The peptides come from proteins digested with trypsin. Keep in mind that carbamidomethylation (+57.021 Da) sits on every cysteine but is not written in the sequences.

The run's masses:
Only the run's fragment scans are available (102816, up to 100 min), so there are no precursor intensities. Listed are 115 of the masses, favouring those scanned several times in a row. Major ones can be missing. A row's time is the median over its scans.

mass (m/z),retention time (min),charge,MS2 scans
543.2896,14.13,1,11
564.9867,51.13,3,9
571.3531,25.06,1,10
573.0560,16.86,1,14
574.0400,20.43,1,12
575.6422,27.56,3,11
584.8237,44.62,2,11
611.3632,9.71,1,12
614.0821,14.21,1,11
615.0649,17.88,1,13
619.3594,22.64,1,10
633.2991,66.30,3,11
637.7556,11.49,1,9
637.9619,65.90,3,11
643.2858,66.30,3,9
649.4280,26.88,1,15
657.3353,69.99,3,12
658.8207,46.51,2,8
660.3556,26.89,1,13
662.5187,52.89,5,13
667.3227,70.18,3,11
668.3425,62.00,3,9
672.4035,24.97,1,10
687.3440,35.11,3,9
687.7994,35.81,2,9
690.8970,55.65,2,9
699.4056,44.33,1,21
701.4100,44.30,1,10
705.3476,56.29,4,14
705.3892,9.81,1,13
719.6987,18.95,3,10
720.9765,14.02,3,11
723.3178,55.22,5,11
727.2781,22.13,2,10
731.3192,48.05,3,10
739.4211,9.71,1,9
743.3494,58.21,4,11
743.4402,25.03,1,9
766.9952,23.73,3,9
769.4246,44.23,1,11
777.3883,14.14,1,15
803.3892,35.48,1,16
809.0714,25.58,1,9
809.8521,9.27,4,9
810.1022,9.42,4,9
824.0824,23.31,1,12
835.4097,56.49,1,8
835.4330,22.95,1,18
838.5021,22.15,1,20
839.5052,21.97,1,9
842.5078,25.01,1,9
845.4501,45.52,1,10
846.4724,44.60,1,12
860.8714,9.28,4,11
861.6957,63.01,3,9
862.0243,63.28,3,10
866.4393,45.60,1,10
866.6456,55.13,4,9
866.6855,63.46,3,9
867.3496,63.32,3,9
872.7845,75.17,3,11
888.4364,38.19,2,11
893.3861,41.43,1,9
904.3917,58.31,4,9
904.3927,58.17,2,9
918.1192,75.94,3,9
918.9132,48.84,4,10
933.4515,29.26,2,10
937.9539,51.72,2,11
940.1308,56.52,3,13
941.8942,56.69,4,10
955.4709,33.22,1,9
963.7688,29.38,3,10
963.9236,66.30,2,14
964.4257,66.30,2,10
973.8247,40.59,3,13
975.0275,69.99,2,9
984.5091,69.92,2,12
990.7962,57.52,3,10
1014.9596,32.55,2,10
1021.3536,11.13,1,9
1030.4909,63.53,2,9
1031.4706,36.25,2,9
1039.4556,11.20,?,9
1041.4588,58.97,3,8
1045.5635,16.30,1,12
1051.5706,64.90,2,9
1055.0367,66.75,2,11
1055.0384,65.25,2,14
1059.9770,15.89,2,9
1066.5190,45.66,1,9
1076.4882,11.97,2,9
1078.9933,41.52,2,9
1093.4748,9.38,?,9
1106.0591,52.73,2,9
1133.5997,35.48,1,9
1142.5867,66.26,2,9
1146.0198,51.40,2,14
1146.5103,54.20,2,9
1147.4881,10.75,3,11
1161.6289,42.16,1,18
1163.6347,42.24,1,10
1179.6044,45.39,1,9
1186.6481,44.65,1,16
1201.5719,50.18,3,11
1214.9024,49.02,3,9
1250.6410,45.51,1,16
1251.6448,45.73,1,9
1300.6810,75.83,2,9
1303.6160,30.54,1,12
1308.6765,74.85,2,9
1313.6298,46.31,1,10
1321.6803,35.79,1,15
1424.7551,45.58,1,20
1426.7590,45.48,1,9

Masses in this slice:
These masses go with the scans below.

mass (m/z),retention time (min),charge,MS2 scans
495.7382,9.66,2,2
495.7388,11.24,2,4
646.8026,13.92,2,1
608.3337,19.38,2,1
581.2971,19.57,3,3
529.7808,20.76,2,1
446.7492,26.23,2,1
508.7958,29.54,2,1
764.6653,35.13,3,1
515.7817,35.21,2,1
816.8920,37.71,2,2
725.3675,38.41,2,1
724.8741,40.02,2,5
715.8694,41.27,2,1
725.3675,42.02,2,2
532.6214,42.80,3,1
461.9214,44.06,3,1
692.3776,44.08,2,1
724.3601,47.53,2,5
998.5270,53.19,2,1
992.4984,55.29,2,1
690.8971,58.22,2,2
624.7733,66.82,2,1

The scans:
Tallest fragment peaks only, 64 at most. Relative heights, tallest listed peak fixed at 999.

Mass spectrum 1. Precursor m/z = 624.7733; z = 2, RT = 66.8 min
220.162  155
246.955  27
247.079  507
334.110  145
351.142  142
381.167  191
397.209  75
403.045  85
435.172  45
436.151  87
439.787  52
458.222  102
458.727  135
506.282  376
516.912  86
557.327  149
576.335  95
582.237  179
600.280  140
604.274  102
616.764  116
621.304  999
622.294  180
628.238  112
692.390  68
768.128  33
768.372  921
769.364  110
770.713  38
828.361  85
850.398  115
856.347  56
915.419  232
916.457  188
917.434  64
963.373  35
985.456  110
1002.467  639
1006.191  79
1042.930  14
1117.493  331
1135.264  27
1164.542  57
Call: MDSFFDSMLR [high]
Peak labels: 247.079 b2, 334.110 b3, 458.222 y7(2+), 506.282 y4, 604.274 y5-17, 621.304 y5, 628.238 b5, 768.372 y6, 985.456 y8-17, 1002.467 y8, 1117.493 y9

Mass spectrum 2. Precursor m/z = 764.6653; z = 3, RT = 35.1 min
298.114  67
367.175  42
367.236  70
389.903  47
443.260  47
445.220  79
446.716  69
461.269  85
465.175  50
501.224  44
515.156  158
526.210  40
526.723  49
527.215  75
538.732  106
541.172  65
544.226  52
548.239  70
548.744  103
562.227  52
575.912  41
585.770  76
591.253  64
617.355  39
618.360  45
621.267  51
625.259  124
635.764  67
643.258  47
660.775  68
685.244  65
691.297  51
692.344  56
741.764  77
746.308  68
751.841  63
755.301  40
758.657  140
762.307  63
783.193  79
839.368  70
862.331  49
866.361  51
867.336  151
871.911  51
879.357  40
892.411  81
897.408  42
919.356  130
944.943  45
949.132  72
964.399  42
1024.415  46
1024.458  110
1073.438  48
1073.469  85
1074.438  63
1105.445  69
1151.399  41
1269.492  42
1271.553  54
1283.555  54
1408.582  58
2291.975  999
Call: EGGCEKEFNAFMDCGVKGEK [fairly high]
Peak labels: 443.260 y4-18, 445.220 int CGVK, 446.716 y8(2+), 461.269 y4, 515.156 b5-18, 526.210 b9(2+), 585.770 y10(2+), 617.355 y6, 643.258 b6-18, 751.841 y13(2+), 758.657 prec-18(3+), 871.911 y15-17(2+), 892.411 y8, 919.356 b8-18, 944.943 y16(2+), 1073.438 b19(2+), 1073.469 y19-17(2+), 1105.445 b10-17, 2291.975 prec

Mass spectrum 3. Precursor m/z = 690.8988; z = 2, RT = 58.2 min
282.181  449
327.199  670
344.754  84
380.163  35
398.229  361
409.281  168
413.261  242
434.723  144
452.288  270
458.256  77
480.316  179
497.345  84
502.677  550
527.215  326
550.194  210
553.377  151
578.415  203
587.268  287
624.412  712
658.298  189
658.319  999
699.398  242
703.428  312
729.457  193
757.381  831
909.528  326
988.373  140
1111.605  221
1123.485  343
Call: AVVGALLVADPEAR [fairly high]
Peak labels: 327.199 b4, 587.268 y5, 624.412 b7, 658.319 y6, 757.381 y7, 909.528 b10, 1111.605 y11

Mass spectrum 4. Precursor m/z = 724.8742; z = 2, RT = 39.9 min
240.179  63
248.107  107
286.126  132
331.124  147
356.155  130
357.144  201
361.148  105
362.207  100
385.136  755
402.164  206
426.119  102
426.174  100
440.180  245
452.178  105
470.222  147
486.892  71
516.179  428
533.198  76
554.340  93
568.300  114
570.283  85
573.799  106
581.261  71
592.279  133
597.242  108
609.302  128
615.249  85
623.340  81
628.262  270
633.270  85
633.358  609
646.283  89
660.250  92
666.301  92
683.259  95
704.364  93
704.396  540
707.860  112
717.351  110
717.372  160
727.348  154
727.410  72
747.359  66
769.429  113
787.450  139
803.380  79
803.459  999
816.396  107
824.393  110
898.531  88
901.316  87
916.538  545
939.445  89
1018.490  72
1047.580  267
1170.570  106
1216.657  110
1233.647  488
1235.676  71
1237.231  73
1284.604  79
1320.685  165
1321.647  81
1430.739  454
Call: QSDAMIVAGTLTNK [high]
Peak labels: 331.124 b3, 362.207 y3, 385.136 b4-17, 402.164 b4, 516.179 b5-17, 533.198 b5, 633.358 y6, 646.283 b6, 704.396 y7, 727.348 b7-18, 803.459 y8, 816.396 b8, 898.531 y9-18, 916.538 y9, 1047.580 y10, 1170.570 b12-18, 1233.647 y12, 1284.604 b13-18, 1320.685 y13

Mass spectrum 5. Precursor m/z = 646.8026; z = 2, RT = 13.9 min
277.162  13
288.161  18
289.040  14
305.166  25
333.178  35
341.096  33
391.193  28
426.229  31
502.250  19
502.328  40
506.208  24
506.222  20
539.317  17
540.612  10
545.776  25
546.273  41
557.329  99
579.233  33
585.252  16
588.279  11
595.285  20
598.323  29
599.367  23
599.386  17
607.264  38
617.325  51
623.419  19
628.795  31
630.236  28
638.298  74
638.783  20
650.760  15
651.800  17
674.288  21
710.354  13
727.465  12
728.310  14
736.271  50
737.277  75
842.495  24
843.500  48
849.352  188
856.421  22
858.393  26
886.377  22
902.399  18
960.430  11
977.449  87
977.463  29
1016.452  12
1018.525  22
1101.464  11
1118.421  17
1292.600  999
Call: DSIKLDDDSER [high]
Peak labels: 288.161 a3, 391.193 y3, 426.229 b4-18, 506.222 y4, 539.317 b5-18, 545.776 y9(2+), 557.329 b5, 638.298 prec-17(2+), 736.271 y6, 849.352 y7, 902.399 b8, 960.430 y8-17, 977.449 y8, 1101.464 b10-17, 1292.600 prec

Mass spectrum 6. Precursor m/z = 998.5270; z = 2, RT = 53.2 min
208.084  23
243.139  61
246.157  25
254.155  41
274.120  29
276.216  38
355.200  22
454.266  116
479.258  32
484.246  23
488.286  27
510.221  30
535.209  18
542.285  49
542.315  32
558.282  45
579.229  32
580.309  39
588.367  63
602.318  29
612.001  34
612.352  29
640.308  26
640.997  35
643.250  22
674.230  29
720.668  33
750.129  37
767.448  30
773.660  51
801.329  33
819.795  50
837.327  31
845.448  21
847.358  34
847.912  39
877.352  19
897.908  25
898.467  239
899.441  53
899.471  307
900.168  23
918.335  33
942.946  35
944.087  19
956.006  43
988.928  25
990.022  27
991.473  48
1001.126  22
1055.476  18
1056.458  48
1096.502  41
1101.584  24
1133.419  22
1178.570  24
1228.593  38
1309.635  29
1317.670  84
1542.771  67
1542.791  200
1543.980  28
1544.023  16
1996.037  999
Call: TVPGVPQPDTWTEVVDKK [fairly high]
Peak labels: 355.200 b4, 454.266 b5, 588.367 y5, 898.467 y16(2+), 990.022 prec-17(2+), 1178.570 b11, 1317.670 y11, 1542.771 y13, 1996.037 prec

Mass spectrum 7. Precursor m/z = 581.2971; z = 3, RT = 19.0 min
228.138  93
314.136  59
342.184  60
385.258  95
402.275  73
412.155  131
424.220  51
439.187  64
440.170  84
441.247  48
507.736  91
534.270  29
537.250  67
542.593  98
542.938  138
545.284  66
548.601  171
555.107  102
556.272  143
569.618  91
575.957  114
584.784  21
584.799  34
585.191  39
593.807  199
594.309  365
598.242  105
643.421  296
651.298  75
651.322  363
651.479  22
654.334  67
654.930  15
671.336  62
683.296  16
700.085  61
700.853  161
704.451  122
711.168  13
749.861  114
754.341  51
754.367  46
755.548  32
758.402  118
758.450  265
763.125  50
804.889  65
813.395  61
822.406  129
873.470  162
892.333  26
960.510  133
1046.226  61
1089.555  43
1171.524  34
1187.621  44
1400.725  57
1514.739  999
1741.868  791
Call: VQNVDPESDDGLAVKR [high]
Peak labels: 228.138 b2, 314.136 int PES, 342.184 b3, 385.258 y3-17, 402.275 y3, 424.220 b4-17, 441.247 b4, 545.284 y10(2+), 556.272 b5, 584.799 y11-18(2+), 593.807 y11(2+), 643.421 y6, 651.322 y12(2+), 700.853 y13(2+), 758.450 y7, 813.395 y15-17(2+), 873.470 y8, 960.510 y9, 1089.555 y10, 1400.725 y13, 1514.739 y14, 1741.868 prec

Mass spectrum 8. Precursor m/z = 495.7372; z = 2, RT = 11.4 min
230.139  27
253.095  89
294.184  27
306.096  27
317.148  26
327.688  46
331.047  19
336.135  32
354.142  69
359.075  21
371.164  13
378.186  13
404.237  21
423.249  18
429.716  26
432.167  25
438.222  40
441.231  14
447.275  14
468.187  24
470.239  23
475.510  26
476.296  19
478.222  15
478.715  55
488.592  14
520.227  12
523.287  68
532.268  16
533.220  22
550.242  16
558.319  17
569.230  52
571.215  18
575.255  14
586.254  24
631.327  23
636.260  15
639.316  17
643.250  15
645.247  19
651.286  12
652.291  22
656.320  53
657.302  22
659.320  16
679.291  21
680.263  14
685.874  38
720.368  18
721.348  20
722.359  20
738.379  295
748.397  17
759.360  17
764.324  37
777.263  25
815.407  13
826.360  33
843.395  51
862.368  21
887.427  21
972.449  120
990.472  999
Call: DHTNTQFK [high]
Peak labels: 253.095 b2, 294.184 y2, 317.148 int TNT, 336.135 b3-18, 354.142 b3, 429.716 y7-17(2+), 438.222 y7(2+), 468.187 b4, 523.287 y4, 569.230 b5, 679.291 b6-18, 680.263 b6-17, 720.368 y6-18, 721.348 y6-17, 738.379 y6, 826.360 b7-18, 990.472 prec

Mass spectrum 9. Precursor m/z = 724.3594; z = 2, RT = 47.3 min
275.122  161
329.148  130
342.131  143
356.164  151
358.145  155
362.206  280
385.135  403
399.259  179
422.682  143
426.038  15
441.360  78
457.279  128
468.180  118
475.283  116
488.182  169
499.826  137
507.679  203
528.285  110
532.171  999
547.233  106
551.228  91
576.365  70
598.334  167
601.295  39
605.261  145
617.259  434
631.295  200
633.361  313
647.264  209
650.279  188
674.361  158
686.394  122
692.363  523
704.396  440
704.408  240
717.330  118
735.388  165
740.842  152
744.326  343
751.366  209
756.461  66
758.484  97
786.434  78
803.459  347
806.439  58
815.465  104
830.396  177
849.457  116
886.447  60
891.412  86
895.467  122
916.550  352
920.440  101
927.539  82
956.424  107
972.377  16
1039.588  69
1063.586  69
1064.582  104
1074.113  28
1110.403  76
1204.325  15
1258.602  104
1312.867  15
Relative to scan 4, the neutral mass is about 1.03 Da lighter. Shared peaks include scan 4's y3, y6, y7, y8 and y9. Shifted by that mass: that scan's b5 to 532.171.
Call: [Gln->pyro-Glu]-QSDAM[Oxidation]IVAGTLTNK [high]
Peak labels: 362.206 y3, 385.135 b4, 457.279 y4-18, 475.283 y4, 532.171 b5, 633.361 y6, 686.394 y7-18, 692.363 prec-64(2+), 704.396 y7, 744.326 b7, 751.366 b8-64, 786.434 y8-17, 803.459 y8, 916.550 y9, 1063.586 y10

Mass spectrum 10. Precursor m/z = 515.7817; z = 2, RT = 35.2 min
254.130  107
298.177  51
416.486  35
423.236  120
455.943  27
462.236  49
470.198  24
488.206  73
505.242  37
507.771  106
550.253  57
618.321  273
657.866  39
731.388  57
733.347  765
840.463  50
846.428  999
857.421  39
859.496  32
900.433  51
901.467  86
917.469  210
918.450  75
Call: LALDLNTDR [high]
Peak labels: 488.206 y4-17, 505.242 y4, 618.321 y5, 733.347 y6, 846.428 y7, 917.469 y8

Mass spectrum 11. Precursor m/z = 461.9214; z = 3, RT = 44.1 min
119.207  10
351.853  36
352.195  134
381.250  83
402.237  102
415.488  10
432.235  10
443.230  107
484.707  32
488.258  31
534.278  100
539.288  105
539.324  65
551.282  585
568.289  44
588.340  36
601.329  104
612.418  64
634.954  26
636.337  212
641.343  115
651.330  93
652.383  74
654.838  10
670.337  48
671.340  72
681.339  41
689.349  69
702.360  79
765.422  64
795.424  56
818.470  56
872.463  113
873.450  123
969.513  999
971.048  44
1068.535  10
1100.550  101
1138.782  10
Call: IGIMPGYIHTPGK [high]
Peak labels: 352.195 int IHT, 402.237 y4, 539.288 y5, 568.289 int PGYIH, 652.383 y6, 872.463 y8, 969.513 y9, 1100.550 y10

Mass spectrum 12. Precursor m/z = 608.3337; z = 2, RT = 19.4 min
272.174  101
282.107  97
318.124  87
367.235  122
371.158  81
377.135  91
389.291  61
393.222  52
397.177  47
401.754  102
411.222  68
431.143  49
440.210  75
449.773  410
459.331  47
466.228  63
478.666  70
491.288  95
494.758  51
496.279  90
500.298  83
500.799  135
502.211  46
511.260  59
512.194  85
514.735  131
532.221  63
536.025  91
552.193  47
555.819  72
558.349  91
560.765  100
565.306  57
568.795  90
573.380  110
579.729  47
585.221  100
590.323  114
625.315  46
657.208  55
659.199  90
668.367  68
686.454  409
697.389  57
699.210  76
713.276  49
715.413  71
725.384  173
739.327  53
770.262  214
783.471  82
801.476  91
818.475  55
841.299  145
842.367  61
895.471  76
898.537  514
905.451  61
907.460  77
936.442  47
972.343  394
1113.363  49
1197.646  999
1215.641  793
Call: ESTPDINALKK [high]
Peak labels: 318.124 b3, 397.177 b4-18, 449.773 y8(2+), 459.331 y4, 491.288 y9-18(2+), 500.298 y9(2+), 512.194 b5-18, 573.380 y5, 686.454 y6, 739.327 b7-18, 783.471 y7-18, 801.476 y7, 898.537 y8

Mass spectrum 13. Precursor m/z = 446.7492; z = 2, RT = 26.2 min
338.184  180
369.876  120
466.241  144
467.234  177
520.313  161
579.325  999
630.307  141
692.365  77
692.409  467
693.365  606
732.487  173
Call: EALLQYR [high]
Peak labels: 338.184 y2, 466.241 y3, 579.325 y4, 692.409 y5

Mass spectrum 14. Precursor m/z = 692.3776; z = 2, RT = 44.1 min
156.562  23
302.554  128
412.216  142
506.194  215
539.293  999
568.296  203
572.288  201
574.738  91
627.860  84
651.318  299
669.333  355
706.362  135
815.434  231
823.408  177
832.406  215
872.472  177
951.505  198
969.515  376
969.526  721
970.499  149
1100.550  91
The same neutral mass as scan 11, in a different charge state and at about the same time. The peaks in common include that scan's y5, y8, y9 and y10.
Call: IGIMPGYIHTPGK [fairly high]
Peak labels: 539.293 y5, 669.333 int PGYIHT, 815.434 y7, 872.472 y8, 951.505 y9-18, 969.515 y9, 1100.550 y10

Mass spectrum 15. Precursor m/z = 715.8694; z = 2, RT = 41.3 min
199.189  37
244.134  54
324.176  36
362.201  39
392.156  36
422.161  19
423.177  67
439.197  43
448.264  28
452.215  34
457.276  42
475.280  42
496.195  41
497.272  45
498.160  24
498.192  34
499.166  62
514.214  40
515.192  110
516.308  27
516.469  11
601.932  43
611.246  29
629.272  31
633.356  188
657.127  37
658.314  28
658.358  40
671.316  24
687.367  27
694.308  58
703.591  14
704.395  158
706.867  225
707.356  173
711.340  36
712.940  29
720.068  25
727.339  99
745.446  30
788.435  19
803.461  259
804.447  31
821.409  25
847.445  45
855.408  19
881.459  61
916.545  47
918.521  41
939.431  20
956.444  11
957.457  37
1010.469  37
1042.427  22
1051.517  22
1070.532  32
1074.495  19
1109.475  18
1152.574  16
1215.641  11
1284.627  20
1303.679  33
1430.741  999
Relative to scan 4, this peptide measures about 18.01 Da lighter. Recurring here: scan 4's y3, y6, y7, y8 and y9. Shifted by that mass: that scan's b5 to 515.192, y12 to 1215.641.
Call: QSD[Dehydrated]AMIVAGTLTNK [medium]
Peak labels: 244.134 y2-17, 362.201 y3, 457.276 y4-18, 475.280 y4, 498.160 b5-17, 515.192 b5, 611.246 b6-17, 633.356 y6, 687.367 y7-17, 704.395 y7, 706.867 prec-18(2+), 707.356 prec-17(2+), 727.339 b7, 803.461 y8, 855.408 b9, 916.545 y9, 939.431 b10-17, 956.444 b10, 1051.517 b11-18, 1152.574 b12-18, 1215.641 y12, 1284.627 b13

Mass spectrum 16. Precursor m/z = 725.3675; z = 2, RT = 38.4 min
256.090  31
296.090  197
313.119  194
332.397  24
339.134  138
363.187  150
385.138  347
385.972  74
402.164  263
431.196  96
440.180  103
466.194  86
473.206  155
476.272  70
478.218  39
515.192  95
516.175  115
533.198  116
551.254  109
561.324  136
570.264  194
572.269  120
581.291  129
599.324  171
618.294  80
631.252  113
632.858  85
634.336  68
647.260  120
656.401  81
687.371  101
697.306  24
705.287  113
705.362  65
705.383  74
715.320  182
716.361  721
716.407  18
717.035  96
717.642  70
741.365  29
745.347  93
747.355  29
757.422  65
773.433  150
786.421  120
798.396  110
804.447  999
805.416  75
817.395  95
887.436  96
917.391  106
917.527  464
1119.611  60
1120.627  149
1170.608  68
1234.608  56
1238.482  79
Compared with scan 4, the neutral mass is about 0.99 Da heavier. Shared peaks include scan 4's b4 and b5. Moved by the same mass: that scan's y3 to 363.187, y6 to 634.336, y7 to 705.383, y8 to 804.447, y9 to 917.527.
Call: QSDAMIVAGTLTN[Deamidated]K [high]
Peak labels: 313.119 b3-18, 363.187 y3, 385.138 b4-17, 402.164 b4, 431.196 int DAMI, 476.272 y4, 515.192 b5-18, 516.175 b5-17, 533.198 b5, 634.336 y6, 687.371 y7-18, 705.383 y7, 716.361 prec-18(2+), 745.347 b7, 786.421 y8-18, 798.396 b8-18, 804.447 y8, 917.527 y9, 1119.611 y11

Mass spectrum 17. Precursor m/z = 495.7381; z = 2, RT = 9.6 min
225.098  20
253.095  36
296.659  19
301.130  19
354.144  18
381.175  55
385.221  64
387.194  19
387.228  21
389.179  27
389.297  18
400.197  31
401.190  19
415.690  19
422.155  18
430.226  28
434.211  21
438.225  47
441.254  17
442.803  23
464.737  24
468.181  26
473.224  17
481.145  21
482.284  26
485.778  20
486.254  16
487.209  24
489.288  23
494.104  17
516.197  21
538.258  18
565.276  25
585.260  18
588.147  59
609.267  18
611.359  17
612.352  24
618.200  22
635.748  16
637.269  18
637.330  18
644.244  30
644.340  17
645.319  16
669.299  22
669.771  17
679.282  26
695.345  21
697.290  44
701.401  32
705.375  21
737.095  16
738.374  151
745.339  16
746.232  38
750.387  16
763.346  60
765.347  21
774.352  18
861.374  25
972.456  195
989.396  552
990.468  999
The same precursor as scan 8, but 2 min earlier. The peaks in common include that scan's b2, b3, b4, y6 and y7(2+).
Call: DHTNTQFK [fairly high]
Peak labels: 225.098 a2, 253.095 b2, 354.144 b3, 438.225 y7(2+), 468.181 b4, 637.330 y5, 669.299 a6, 679.282 b6-18, 697.290 b6, 738.374 y6, 990.468 prec

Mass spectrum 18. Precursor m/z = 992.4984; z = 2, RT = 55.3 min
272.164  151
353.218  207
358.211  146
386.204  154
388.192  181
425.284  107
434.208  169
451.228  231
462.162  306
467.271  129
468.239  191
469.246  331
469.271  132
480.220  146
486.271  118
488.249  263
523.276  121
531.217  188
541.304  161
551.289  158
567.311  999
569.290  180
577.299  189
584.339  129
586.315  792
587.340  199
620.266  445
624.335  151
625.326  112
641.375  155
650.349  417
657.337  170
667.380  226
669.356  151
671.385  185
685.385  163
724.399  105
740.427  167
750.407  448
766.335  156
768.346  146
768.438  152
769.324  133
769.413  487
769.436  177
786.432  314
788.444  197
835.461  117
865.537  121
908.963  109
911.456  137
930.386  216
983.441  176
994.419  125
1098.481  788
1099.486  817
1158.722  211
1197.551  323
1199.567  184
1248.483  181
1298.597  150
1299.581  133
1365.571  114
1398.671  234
Call: unassigned

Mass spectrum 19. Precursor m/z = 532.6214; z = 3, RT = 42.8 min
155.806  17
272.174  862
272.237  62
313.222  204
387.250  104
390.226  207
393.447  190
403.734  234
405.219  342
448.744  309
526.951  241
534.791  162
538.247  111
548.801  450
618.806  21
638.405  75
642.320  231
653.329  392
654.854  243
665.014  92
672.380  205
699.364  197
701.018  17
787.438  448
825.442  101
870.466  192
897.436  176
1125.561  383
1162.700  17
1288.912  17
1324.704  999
Call: AKIDMIHSSILDPR [fairly high]
Peak labels: 272.174 y2, 313.222 b3, 405.219 b7(2+), 448.744 b8(2+), 526.951 prec-17(3+), 548.801 b10(2+), 642.320 y11(2+), 672.380 b6, 787.438 y7, 1324.704 b12

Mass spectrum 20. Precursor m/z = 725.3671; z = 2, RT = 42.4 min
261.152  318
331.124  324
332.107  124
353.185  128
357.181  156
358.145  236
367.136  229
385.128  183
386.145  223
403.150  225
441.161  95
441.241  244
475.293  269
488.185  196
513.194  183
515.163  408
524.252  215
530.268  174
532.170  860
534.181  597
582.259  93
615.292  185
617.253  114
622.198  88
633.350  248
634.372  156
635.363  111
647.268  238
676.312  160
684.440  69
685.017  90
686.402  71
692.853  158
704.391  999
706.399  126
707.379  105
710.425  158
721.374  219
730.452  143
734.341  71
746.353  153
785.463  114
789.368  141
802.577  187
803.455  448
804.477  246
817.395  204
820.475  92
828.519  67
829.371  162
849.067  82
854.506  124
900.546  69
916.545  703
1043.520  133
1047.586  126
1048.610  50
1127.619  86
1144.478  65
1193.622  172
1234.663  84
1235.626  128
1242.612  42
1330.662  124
Compared with scan 4, this peptide measures about 0.99 Da heavier. Recurring here: that scan's y6, y7, y8, y9 and y10. Moved by the same mass: scan 4's b3 to 332.107, b4 to 403.150, b5 to 534.181, b6 to 647.268.
Call: Q[Deamidated]SDAMIVAGTLTNK [high]
Peak labels: 261.152 y2, 332.107 b3, 385.128 b4-18, 403.150 b4, 475.293 y4, 534.181 b5, 633.350 y6, 647.268 b6, 704.391 y7, 746.353 b7, 785.463 y8-18, 803.455 y8, 916.545 y9, 1047.586 y10

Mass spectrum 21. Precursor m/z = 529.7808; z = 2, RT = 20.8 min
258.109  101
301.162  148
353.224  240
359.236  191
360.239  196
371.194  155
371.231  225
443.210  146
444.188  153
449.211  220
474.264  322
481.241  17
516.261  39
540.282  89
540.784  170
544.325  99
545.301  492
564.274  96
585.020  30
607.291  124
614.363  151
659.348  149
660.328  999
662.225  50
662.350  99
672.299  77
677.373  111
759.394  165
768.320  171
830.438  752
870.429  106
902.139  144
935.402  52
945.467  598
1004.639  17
Call: IDAVDAN[Deamidated]AIR [high]
Peak labels: 258.109 int AN[Deamidated]A, 359.236 y3, 371.194 y7-18(2+), 474.264 y4, 545.301 y5, 660.328 y6, 759.394 y7, 830.438 y8, 945.467 y9

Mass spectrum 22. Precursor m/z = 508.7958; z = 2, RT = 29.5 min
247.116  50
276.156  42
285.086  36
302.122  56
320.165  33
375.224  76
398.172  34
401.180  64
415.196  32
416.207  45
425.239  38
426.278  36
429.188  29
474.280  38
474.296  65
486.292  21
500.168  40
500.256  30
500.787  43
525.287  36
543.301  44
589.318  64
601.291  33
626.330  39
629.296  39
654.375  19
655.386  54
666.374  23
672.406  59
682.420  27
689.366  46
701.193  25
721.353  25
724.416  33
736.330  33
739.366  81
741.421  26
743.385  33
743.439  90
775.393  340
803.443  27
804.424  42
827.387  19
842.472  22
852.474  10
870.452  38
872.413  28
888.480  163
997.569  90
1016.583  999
Call: KIWDVVEK [fairly high]
Peak labels: 276.156 y2, 375.224 y3, 401.180 int WDV, 415.196 int IWD, 474.296 y4, 525.287 b4-18, 543.301 b4, 589.318 y5, 724.416 b6-17, 741.421 b6, 775.393 y6, 852.474 b7-18, 888.480 y7, 1016.583 prec

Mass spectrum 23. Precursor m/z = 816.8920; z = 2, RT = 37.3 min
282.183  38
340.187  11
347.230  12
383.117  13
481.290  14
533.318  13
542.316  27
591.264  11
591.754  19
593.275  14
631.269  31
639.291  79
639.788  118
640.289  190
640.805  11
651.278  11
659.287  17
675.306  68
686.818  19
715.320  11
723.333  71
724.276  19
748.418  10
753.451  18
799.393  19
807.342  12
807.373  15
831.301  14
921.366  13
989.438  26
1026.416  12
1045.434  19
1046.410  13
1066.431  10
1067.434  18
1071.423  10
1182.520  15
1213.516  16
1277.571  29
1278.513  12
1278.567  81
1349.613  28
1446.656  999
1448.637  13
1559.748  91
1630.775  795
Call: no reliable match

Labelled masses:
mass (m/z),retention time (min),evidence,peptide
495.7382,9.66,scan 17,DHTNTQFK
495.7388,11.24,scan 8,DHTNTQFK
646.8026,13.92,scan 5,DSIKLDDDSER
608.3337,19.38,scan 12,ESTPDINALKK
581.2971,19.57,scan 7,VQNVDPESDDGLAVKR
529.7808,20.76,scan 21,IDAVDAN[Deamidated]AIR
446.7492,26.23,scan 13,EALLQYR
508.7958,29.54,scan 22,KIWDVVEK
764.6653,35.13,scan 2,EGGCEKEFNAFMDCGVKGEK
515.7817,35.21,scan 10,LALDLNTDR
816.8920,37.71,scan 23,unknown
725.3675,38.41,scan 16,QSDAMIVAGTLTN[Deamidated]K
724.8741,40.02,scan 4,QSDAMIVAGTLTNK
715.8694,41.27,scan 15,QSD[Dehydrated]AMIVAGTLTNK (uncertain)
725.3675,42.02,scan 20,Q[Deamidated]SDAMIVAGTLTNK
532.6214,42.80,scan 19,AKIDMIHSSILDPR
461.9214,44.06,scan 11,IGIMPGYIHTPGK
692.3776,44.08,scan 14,IGIMPGYIHTPGK
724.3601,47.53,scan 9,[Gln->pyro-Glu]-QSDAM[Oxidation]IVAGTLTNK
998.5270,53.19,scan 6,TVPGVPQPDTWTEVVDKK
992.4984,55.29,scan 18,unknown
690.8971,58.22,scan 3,AVVGALLVADPEAR
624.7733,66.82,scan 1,MDSFFDSMLR